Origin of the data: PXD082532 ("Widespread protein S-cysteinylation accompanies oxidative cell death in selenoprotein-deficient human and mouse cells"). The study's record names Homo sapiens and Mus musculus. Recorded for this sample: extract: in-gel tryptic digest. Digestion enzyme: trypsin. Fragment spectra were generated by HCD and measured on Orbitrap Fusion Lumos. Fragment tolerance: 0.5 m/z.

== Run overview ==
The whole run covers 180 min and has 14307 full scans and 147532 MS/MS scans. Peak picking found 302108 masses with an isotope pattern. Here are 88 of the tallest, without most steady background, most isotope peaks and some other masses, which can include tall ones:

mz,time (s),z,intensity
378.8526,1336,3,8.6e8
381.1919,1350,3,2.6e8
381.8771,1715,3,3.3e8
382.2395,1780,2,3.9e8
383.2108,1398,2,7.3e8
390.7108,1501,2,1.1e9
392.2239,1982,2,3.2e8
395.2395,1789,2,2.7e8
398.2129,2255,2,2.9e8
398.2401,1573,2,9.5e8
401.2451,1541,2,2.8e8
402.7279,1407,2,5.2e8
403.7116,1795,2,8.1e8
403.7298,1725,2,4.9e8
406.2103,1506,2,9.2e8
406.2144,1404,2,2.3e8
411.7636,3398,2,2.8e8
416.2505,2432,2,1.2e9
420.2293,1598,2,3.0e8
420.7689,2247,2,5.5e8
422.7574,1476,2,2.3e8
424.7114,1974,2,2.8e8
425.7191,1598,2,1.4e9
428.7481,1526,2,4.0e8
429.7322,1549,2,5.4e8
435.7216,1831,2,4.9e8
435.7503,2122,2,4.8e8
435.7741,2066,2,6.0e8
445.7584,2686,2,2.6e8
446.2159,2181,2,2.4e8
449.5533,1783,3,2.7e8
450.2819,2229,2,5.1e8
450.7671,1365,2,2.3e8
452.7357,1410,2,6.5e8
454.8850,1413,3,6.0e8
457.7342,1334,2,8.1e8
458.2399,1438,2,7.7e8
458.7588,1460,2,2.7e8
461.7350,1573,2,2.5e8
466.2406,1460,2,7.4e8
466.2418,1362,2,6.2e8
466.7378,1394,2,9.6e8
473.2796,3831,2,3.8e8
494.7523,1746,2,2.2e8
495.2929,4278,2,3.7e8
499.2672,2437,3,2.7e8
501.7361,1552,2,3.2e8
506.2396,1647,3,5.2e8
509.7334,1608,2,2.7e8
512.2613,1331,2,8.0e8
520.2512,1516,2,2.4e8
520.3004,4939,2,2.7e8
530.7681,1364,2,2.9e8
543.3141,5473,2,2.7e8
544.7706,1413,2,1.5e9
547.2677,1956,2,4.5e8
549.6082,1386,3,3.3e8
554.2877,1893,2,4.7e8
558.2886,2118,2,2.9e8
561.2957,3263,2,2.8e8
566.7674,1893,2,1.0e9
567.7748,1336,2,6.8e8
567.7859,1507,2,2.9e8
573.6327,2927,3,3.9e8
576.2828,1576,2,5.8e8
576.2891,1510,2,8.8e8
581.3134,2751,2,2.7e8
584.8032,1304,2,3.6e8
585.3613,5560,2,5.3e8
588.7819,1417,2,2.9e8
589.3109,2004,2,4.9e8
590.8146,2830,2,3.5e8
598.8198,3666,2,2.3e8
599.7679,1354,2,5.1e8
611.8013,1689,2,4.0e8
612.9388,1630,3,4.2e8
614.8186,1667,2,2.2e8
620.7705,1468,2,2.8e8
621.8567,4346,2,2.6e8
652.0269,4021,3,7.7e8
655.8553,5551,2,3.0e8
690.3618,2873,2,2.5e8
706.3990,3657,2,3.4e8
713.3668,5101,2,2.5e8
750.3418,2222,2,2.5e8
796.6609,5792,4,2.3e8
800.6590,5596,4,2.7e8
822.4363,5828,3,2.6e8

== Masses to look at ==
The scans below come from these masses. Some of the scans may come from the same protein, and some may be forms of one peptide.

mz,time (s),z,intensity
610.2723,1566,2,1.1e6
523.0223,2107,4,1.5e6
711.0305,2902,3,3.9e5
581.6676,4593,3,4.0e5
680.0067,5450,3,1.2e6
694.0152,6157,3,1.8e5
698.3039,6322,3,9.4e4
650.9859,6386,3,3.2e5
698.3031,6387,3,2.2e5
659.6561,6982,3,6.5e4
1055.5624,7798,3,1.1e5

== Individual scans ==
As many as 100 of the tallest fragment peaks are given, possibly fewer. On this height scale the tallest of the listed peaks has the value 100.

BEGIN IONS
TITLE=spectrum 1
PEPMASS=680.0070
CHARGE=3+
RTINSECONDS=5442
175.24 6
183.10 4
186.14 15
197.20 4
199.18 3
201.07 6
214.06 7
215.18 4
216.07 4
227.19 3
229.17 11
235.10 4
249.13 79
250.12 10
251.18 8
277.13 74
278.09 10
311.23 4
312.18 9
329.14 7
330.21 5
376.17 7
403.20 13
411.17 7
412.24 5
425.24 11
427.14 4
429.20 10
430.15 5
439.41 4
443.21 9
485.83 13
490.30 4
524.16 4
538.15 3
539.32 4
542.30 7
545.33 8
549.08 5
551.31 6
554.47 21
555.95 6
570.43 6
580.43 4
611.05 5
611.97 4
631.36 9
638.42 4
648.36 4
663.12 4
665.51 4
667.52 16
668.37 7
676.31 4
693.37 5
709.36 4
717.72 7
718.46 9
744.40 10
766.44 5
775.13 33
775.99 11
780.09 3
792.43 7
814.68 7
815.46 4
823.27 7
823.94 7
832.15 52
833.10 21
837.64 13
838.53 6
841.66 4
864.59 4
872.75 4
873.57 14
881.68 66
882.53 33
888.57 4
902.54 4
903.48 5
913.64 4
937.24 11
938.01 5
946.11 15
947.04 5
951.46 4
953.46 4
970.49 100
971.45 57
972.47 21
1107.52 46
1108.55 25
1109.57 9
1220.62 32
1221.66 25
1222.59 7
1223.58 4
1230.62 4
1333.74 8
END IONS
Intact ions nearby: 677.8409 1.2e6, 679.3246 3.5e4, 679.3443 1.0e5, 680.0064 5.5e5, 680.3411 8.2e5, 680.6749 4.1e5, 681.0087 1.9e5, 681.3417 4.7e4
Annotated peaks: 175.24 (y1); 403.20 (y2); 631.36 (y4); 744.40 (y5); 873.57 (y6); 970.49 (y7); 485.83 (y7++); 1107.52 (y8); 554.47 (y8++); 1220.62 (y9); 1333.74 (y10); 667.52 (y10++); 775.13 (y12++); 832.15 (y13++); 881.68 (y14++); 946.11 (y15++); 277.13 (b2); 376.17 (b3); 490.30 (b4); 953.46 (y7-NH3); 249.13 (a2); 971.45 (y7 13C); 1108.55 (y8 13C); 1221.66 (y9 13C)
Candidate: FEVNNTILHPEIVEC(nem)R (0.99)

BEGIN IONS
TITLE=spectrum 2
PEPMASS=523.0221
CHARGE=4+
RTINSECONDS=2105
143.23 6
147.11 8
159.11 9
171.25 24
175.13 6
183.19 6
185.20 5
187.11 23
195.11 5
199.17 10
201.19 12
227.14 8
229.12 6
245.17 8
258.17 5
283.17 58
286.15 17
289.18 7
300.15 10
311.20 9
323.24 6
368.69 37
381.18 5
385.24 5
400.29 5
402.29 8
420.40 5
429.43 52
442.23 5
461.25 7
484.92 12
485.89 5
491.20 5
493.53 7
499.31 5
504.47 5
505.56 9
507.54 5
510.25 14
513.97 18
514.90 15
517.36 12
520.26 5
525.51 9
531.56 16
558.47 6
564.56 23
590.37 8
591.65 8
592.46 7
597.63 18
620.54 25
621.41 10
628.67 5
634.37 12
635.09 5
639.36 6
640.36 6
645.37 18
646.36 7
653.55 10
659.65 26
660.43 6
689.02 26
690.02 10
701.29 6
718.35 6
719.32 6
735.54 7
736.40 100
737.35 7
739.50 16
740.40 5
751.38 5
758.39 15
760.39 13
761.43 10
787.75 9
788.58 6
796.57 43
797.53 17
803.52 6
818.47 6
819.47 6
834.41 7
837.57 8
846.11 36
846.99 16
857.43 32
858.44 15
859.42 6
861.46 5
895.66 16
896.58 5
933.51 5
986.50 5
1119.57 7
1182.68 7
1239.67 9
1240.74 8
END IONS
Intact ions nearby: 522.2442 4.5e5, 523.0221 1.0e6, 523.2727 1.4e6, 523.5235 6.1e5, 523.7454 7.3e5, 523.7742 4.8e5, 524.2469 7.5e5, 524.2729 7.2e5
Annotated peaks: 175.13 (y1); 402.29 (y3); 517.36 (y4); 645.37 (y5); 760.39 (y6); 857.43 (y7); 429.43 (y7++); 1182.68 (y10); 1239.67 (y11); 620.54 (y11++); 689.02 (y12++); 739.50 (y13++); 796.57 (y14++); 531.56 (y14+++); 846.11 (y15++); 564.56 (y15+++); 895.66 (y16++); 597.63 (y16+++); 659.65 (y18+++); 171.25 (b2); 300.15 (b3); 385.24 (y3-NH3); 499.31 (y4-H2O); 646.36 (y5 13C); 858.44 (y7 13C); 1240.74 (y11 13C)
Candidate: LGEVVNTHGPVEPDKDNIR (0.99)

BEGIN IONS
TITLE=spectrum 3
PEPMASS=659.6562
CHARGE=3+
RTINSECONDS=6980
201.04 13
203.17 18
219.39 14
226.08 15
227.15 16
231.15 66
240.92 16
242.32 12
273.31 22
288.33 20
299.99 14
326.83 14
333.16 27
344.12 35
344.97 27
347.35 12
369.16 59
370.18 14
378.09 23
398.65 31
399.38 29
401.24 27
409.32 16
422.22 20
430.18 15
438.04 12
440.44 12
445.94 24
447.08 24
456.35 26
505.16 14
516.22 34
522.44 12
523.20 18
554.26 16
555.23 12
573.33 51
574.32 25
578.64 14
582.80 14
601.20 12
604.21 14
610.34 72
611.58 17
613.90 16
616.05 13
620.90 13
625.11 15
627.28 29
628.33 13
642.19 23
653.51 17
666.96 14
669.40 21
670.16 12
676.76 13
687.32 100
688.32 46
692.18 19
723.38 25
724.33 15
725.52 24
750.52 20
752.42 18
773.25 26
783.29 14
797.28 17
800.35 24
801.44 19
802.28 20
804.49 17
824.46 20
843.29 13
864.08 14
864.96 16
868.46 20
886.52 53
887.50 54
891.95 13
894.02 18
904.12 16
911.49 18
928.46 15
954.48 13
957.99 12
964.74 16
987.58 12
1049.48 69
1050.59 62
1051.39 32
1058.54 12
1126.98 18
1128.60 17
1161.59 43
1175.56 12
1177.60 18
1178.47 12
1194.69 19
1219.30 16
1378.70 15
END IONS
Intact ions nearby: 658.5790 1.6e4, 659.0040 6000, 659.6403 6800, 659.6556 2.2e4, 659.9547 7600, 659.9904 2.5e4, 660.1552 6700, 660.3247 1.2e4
Annotated peaks: 333.16 (y2); 610.34 (y4); 723.38 (y5); 886.52 (y6); 1049.48 (y7); 1177.60 (y8); 231.15 (b2); 344.12 (b3); 401.24 (b4); 516.22 (b5); 573.33 (b6); 687.32 (b7); 800.35 (b8); 928.46 (b9); 430.18 (y3-NH3); 868.46 (y6-H2O); 203.17 (a2); 574.32 (b6 13C); 688.32 (b7 13C); 724.33 (y5 13C); 1178.47 (y8 13C)
Candidate: (+26)-FGIGDGNLQYYLYNWK (0.90)

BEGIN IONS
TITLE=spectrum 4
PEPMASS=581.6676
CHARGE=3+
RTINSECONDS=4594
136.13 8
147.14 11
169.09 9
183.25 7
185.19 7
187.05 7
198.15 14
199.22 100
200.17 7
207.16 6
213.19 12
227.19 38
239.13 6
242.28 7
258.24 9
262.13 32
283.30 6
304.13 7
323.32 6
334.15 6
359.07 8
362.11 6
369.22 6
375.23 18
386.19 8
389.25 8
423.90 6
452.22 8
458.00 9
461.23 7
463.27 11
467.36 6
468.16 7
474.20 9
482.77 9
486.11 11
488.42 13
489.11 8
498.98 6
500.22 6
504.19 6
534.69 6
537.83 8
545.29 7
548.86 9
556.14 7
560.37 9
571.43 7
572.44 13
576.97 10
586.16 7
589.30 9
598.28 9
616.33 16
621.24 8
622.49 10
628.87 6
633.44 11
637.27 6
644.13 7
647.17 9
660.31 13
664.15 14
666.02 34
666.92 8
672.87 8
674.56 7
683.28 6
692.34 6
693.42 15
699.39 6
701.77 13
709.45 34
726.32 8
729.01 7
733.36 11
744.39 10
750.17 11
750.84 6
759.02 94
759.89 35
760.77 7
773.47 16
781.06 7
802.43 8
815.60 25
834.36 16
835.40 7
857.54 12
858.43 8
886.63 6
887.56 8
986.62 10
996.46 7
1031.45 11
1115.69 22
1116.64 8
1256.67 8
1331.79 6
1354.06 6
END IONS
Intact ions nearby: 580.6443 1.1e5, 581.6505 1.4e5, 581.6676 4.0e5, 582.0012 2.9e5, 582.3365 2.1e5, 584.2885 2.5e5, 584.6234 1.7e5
Annotated peaks: 147.14 (y1); 262.13 (y2); 375.23 (y3); 488.42 (y4); 616.33 (y5); 744.39 (y6); 857.54 (y7); 986.62 (y8); 1115.69 (y9); 622.49 (y10++); 666.02 (y11++); 709.45 (y12++); 759.02 (y13++); 815.60 (y14++); 227.19 (b2); 886.63 (b8); 598.28 (y5-H2O); 199.22 (a2); 858.43 (y7 13C); 1116.64 (y9 13C)
Candidate: IIVSSKEEIQQLLDK (0.99)

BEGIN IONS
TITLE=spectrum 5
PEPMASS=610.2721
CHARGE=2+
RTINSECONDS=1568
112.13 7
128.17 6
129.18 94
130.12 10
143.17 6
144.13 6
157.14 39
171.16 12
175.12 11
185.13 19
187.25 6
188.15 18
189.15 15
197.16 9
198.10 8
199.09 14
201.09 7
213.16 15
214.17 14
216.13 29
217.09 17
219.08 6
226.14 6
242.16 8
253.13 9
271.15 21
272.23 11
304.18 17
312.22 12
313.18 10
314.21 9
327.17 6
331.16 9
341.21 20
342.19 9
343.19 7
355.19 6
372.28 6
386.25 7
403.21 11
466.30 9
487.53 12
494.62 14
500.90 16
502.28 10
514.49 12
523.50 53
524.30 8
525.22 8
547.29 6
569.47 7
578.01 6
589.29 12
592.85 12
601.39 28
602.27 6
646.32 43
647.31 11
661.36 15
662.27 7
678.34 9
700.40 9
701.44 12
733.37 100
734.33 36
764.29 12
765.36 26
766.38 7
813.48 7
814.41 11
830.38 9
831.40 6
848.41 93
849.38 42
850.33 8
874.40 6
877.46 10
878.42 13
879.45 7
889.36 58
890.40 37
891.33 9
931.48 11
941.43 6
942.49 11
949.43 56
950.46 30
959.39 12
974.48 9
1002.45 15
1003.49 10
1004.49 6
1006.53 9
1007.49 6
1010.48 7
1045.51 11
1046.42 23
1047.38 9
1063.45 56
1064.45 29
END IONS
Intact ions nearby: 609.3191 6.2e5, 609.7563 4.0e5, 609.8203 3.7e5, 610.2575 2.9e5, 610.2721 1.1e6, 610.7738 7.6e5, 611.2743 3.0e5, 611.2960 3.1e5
Annotated peaks: 175.12 (y1); 403.21 (y2); 502.28 (y3); 589.29 (y4); 646.32 (y5); 733.37 (y6); 848.41 (y7); 949.43 (y8); 1063.45 (y9); 157.14 (b2); 271.15 (b3); 372.28 (b4); 386.25 (y2-NH3); 830.38 (y7-H2O); 1046.42 (y9-NH3); 253.13 (b3-H2O); 355.19 (b4-NH3); 700.40 (b8-H2O); 129.18 (a2); 1045.51 (b10 or y9-H2O); 601.39 (prec-H2O++); 647.31 (y5 13C); 734.33 (y6 13C); 849.38 (y7 13C); 950.46 (y8 13C); 1047.38 (y9-NH3 13C); 1064.45 (y9 13C)
Candidate: GVNTDSGSVC(nem)R (0.99)

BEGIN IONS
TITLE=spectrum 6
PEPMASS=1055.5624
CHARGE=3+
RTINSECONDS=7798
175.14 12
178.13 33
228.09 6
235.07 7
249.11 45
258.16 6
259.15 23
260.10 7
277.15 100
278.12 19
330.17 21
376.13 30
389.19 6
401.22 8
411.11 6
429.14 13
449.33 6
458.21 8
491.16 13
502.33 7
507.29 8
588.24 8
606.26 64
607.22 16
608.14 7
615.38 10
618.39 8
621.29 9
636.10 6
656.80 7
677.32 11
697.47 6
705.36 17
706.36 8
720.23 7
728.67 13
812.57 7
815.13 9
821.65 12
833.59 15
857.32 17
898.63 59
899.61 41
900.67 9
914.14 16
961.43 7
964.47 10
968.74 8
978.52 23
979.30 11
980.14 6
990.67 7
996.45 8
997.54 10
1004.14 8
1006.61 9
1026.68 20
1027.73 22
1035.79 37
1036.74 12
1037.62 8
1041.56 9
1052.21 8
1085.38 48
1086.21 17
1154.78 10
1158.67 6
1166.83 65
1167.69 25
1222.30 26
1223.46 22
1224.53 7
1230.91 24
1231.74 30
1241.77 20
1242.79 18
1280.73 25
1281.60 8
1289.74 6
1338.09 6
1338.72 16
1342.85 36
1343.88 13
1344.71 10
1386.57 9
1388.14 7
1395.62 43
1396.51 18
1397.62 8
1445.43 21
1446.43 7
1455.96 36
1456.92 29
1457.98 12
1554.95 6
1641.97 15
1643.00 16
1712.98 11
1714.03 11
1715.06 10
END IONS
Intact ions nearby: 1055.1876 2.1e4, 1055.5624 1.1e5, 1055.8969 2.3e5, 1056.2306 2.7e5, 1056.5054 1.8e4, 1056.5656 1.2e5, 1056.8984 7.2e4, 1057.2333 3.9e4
Annotated peaks: 175.14 (y1); 389.19 (y3); 502.33 (y4); 615.38 (y5); 401.22 (y7++); 898.63 (y8); 1026.68 (y9); 1154.78 (y10); 1241.77 (y11); 1342.85 (y12); 1455.96 (y13); 728.67 (y13++); 1554.95 (y14); 1641.97 (y15); 821.65 (y15++); 1712.98 (y16); 857.32 (y16++); 1035.79 (y19++); 1085.38 (y20++); 1166.83 (y21++); 1230.91 (y22++); 1338.09 (y24++); 1395.62 (y25++); 277.15 (b2); 376.13 (b3); 491.16 (b4); 606.26 (b5); 705.36 (b6); 996.45 (b8); 697.47 (y6-NH3); 812.57 (y15-H2O++); 259.15 (b2-H2O); 588.24 (b5-H2O); 178.13 (a1); 249.11 (a2); 677.32 (a6); 978.52 (b8-H2O or y18++); 607.22 (b5 13C); 706.36 (b6 13C); 899.61 (y8 13C); 1242.79 (y11 13C); 1343.88 (y12 13C); 1456.92 (y13 13C); 1643.00 (y15 13C); 1714.03 (y16 13C)
Candidate: (ac)-YAVDDVQYVDEIASVLTSQKPSVLLTLR (0.80)

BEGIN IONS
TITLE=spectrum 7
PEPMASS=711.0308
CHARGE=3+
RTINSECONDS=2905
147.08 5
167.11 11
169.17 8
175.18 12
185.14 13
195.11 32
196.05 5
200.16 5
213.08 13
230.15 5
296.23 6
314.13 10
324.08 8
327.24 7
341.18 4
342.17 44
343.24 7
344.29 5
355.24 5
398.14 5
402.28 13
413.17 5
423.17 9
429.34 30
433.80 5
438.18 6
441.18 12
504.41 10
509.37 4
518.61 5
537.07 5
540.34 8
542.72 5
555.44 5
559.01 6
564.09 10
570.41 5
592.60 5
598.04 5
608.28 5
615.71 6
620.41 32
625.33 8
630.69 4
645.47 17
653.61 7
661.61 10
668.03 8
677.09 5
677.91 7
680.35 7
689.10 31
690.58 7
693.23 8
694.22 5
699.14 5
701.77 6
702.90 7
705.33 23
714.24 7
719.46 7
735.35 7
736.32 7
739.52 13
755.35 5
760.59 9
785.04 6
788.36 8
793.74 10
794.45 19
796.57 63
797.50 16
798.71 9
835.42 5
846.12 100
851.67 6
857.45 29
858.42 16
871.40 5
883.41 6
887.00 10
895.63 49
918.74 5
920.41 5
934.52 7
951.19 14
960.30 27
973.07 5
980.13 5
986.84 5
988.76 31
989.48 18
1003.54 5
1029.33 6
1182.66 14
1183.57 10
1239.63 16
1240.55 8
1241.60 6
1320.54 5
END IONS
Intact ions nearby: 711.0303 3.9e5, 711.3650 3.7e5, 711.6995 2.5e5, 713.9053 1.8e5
Relative to scan 2, this peptide measures about 42.01 Da heavier. Recurring here: that scan's y10, y11, y11++, y12++, y13++, y14++, y15++ and y16++. Shifted by that mass: that scan's b2 to 213.08, b3 to 342.17.
Annotated peaks: 175.18 (y1); 402.28 (y3); 645.47 (y5); 857.45 (y7); 429.34 (y7++); 1182.66 (y10); 1239.63 (y11); 620.41 (y11++); 689.10 (y12++); 739.52 (y13++); 796.57 (y14++); 846.12 (y15++); 895.63 (y16++); 960.30 (y17++); 988.76 (y18++); 213.08 (b2); 342.17 (b3); 441.18 (b4); 540.34 (b5); 755.35 (b7); 951.19 (y17-H2O++); 195.11 (b2-H2O); 423.17 (b4-H2O); 185.14 (a2); 314.13 (a3); 705.33 (prec-H2O+++); 858.42 (y7 13C); 1183.57 (y10 13C); 1240.55 (y11 13C)
Candidate: (ac)-LGEVVNTHGPVEPDKDNIR (0.80)

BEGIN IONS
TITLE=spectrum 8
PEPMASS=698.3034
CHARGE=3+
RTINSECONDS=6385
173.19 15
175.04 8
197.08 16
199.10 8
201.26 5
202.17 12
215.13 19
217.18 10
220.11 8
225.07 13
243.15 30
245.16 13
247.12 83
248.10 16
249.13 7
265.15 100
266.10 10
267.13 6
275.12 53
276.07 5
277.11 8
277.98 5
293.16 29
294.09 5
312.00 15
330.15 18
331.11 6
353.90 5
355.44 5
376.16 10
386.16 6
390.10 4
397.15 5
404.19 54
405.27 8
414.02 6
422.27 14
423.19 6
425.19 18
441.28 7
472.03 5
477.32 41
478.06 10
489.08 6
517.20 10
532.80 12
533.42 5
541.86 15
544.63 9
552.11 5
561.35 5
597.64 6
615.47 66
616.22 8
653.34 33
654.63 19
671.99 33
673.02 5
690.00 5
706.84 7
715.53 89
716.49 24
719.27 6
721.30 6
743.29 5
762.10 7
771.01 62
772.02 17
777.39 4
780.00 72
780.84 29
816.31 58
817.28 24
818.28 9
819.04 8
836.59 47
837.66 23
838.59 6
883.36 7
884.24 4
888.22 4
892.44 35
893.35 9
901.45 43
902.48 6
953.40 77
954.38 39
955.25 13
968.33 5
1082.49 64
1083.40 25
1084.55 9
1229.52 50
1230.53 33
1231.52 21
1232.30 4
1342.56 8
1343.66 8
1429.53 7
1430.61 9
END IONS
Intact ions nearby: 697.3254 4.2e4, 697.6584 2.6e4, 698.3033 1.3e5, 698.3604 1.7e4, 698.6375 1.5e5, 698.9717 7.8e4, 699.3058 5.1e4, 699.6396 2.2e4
Annotated peaks: 175.04 (y1); 425.19 (y3); 653.34 (y4); 816.31 (y5); 953.40 (y6); 1082.49 (y7); 541.86 (y7++); 1229.52 (y8); 615.47 (y8++); 1342.56 (y9); 671.99 (y9++); 1429.53 (y10); 715.53 (y10++); 780.00 (y11++); 836.59 (y12++); 293.16 (b2); 422.27 (b3); 376.16 (b6++); 245.16 (y2-NH3); 532.80 (y7-H2O++); 275.12 (b2-H2O); 404.19 (b3-H2O); 517.20 (b4-H2O); 265.15 (a2); 477.32 (y10+++ or y6++); 405.27 (b3-H2O 13C); 817.28 (y5 13C); 954.38 (y6 13C); 1083.40 (y7 13C); 1230.53 (y8 13C); 1343.66 (y9 13C)
Candidate: EYELESLFEHYC(nem)YSR (0.99)

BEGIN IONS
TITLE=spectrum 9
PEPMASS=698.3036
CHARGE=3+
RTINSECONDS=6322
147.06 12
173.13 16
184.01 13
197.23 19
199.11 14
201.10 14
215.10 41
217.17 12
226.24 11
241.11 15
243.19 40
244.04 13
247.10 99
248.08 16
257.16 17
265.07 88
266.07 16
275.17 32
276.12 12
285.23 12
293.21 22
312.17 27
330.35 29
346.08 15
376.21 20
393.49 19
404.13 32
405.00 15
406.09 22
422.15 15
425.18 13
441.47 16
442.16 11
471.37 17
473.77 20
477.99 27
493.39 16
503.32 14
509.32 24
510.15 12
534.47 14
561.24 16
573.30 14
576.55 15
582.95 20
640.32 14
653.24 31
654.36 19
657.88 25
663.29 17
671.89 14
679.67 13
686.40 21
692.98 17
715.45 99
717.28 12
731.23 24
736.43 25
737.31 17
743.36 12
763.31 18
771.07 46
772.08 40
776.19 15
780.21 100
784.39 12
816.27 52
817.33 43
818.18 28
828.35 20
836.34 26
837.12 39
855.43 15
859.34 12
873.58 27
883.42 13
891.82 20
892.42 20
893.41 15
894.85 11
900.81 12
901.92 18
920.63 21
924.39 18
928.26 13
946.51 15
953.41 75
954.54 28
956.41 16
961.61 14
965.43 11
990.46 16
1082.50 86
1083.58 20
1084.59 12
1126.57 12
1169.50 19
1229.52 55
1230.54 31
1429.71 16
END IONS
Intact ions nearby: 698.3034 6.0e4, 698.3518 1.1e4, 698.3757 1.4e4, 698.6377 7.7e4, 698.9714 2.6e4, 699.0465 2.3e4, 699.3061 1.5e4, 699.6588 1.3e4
The same precursor as scan 8. Shared peaks include that scan's y6, y7, y8, y9++, y10, y10++, y11++ and y12++.
Annotated peaks: 425.18 (y3); 653.24 (y4); 816.27 (y5); 953.41 (y6); 1082.50 (y7); 1229.52 (y8); 671.89 (y9++); 1429.71 (y10); 715.45 (y10++); 780.21 (y11++); 836.34 (y12++); 900.81 (y13++); 293.21 (b2); 422.15 (b3); 275.17 (b2-H2O); 404.13 (b3-H2O); 265.07 (a2); 954.54 (y6 13C); 1083.58 (y7 13C); 1230.54 (y8 13C)
Candidate: EYELESLFEHYC(nem)YSR (0.99)

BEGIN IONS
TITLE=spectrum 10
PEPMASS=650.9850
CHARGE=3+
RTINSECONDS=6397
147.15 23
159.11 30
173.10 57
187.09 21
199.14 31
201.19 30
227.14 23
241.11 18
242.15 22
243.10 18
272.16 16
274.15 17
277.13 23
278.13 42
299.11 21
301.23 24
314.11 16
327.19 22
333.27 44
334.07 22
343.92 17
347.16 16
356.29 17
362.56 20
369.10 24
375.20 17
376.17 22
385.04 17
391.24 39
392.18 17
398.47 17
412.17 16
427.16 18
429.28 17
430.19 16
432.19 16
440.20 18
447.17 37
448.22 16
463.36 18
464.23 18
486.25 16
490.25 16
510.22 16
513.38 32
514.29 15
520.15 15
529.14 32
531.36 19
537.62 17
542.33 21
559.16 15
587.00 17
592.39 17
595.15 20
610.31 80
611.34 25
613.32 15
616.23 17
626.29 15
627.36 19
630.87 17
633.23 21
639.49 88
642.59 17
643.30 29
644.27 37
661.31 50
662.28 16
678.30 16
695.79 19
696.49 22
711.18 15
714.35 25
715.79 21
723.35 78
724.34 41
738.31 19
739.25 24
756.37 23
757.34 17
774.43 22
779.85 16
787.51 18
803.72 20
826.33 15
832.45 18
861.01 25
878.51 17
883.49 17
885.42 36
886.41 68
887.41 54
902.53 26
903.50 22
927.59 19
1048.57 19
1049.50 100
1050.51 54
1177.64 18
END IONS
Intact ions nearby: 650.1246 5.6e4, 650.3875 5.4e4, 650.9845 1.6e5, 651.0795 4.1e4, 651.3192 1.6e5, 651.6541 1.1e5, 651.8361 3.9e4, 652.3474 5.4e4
Relative to scan 3, the neutral mass is about 26.01 Da lighter. Recurring here: scan 3's y2, y4, y5, y6, y7 and y8. Moved by the same mass: scan 3's b4 to 375.20, b5 to 490.25, b7 to 661.31, b8 to 774.43.
Annotated peaks: 147.15 (y1); 333.27 (y2); 447.17 (y3); 610.31 (y4); 723.35 (y5); 886.41 (y6); 1049.50 (y7); 1177.64 (y8); 375.20 (b4); 490.25 (b5); 661.31 (b7); 774.43 (b8); 429.28 (y3-H2O); 187.09 (b2-H2O); 643.30 (b7-H2O); 756.37 (b8-H2O); 902.53 (b9 or y15++); 159.11 (imm W); 611.34 (y4 13C); 662.28 (b7 13C); 724.34 (y5 13C); 1050.51 (y7 13C)
Candidate: FGIGDGNLQYYLYNWK (0.99)

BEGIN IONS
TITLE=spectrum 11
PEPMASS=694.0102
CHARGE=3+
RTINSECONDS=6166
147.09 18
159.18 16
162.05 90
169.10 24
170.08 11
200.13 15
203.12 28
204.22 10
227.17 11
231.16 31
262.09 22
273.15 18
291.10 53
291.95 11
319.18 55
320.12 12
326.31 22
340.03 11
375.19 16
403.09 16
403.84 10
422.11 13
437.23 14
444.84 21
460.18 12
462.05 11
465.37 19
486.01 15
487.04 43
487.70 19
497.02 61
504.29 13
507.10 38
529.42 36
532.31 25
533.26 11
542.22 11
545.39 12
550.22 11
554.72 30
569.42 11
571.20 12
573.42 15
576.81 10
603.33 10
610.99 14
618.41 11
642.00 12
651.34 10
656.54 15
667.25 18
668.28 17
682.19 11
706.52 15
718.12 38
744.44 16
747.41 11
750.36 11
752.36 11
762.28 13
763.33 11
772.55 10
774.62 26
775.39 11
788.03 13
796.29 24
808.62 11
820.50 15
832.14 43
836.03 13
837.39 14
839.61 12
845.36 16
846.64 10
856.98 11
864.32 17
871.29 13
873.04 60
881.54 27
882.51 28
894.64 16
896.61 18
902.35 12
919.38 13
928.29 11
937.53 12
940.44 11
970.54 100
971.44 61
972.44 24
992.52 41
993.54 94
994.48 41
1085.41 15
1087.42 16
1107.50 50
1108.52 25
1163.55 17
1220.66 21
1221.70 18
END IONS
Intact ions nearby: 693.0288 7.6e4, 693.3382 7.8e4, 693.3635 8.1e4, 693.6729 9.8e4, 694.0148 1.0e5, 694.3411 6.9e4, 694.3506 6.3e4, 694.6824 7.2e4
Compared with scan 1, the neutral mass is about 42.01 Da heavier. Recurring here: that scan's y2, y5, y7, y8, y8++, y9, y13++ and y14++. Shifted by that mass: that scan's b2 to 319.18.
Annotated peaks: 403.09 (y2); 744.44 (y5); 970.54 (y7); 1107.50 (y8); 554.72 (y8++); 1220.66 (y9); 610.99 (y9++); 718.12 (y11++); 832.14 (y13++); 881.54 (y14++); 319.18 (b2); 747.41 (b6); 839.61 (b14++); 162.05 (a1); 291.10 (a2); 504.29 (a4); 532.31 (y3 or b4); 971.44 (y7 13C); 1108.52 (y8 13C); 1221.70 (y9 13C)
Candidate: (ac)-FEVNNTILHPEIVEC(nem)R (0.80)

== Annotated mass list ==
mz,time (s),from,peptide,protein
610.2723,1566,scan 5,GVNTDSGSVC(nem)R,PEPD
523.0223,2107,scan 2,LGEVVNTHGPVEPDKDNIR,NMT1
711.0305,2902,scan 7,(ac)-LGEVVNTHGPVEPDKDNIR (uncertain),"NMT1, if the peptide is right"
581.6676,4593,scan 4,IIVSSKEEIQQLLDK,SYNE1
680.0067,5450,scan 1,FEVNNTILHPEIVEC(nem)R,PEPD
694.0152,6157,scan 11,(ac)-FEVNNTILHPEIVEC(nem)R (uncertain),"PEPD, if the peptide is right"
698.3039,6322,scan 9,EYELESLFEHYC(nem)YSR,PEPD
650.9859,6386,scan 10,FGIGDGNLQYYLYNWK,NMT1
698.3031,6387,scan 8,EYELESLFEHYC(nem)YSR,PEPD
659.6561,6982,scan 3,(+26)-FGIGDGNLQYYLYNWK,NMT1
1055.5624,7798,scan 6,(ac)-YAVDDVQYVDEIASVLTSQKPSVLLTLR (uncertain),"PEPD, if the peptide is right"

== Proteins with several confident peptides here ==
- Scans 1, 5, 8 and 9: 3 peptides of Xaa-Pro dipeptidase (PEPD, P12955, Homo sapiens). These scans cover residues 149-159, 169-184 and 219-233 of its 493 residues. Scans 6 and 11 may belong here too.
- Scans 2, 3 and 10: 2 peptides of Glycylpeptide N-tetradecanoyltransferase 1 (NMT1, P30419, Homo sapiens). These scans cover residues 128-146 and 467-482 of its 496 residues. Scan 7 may belong here too.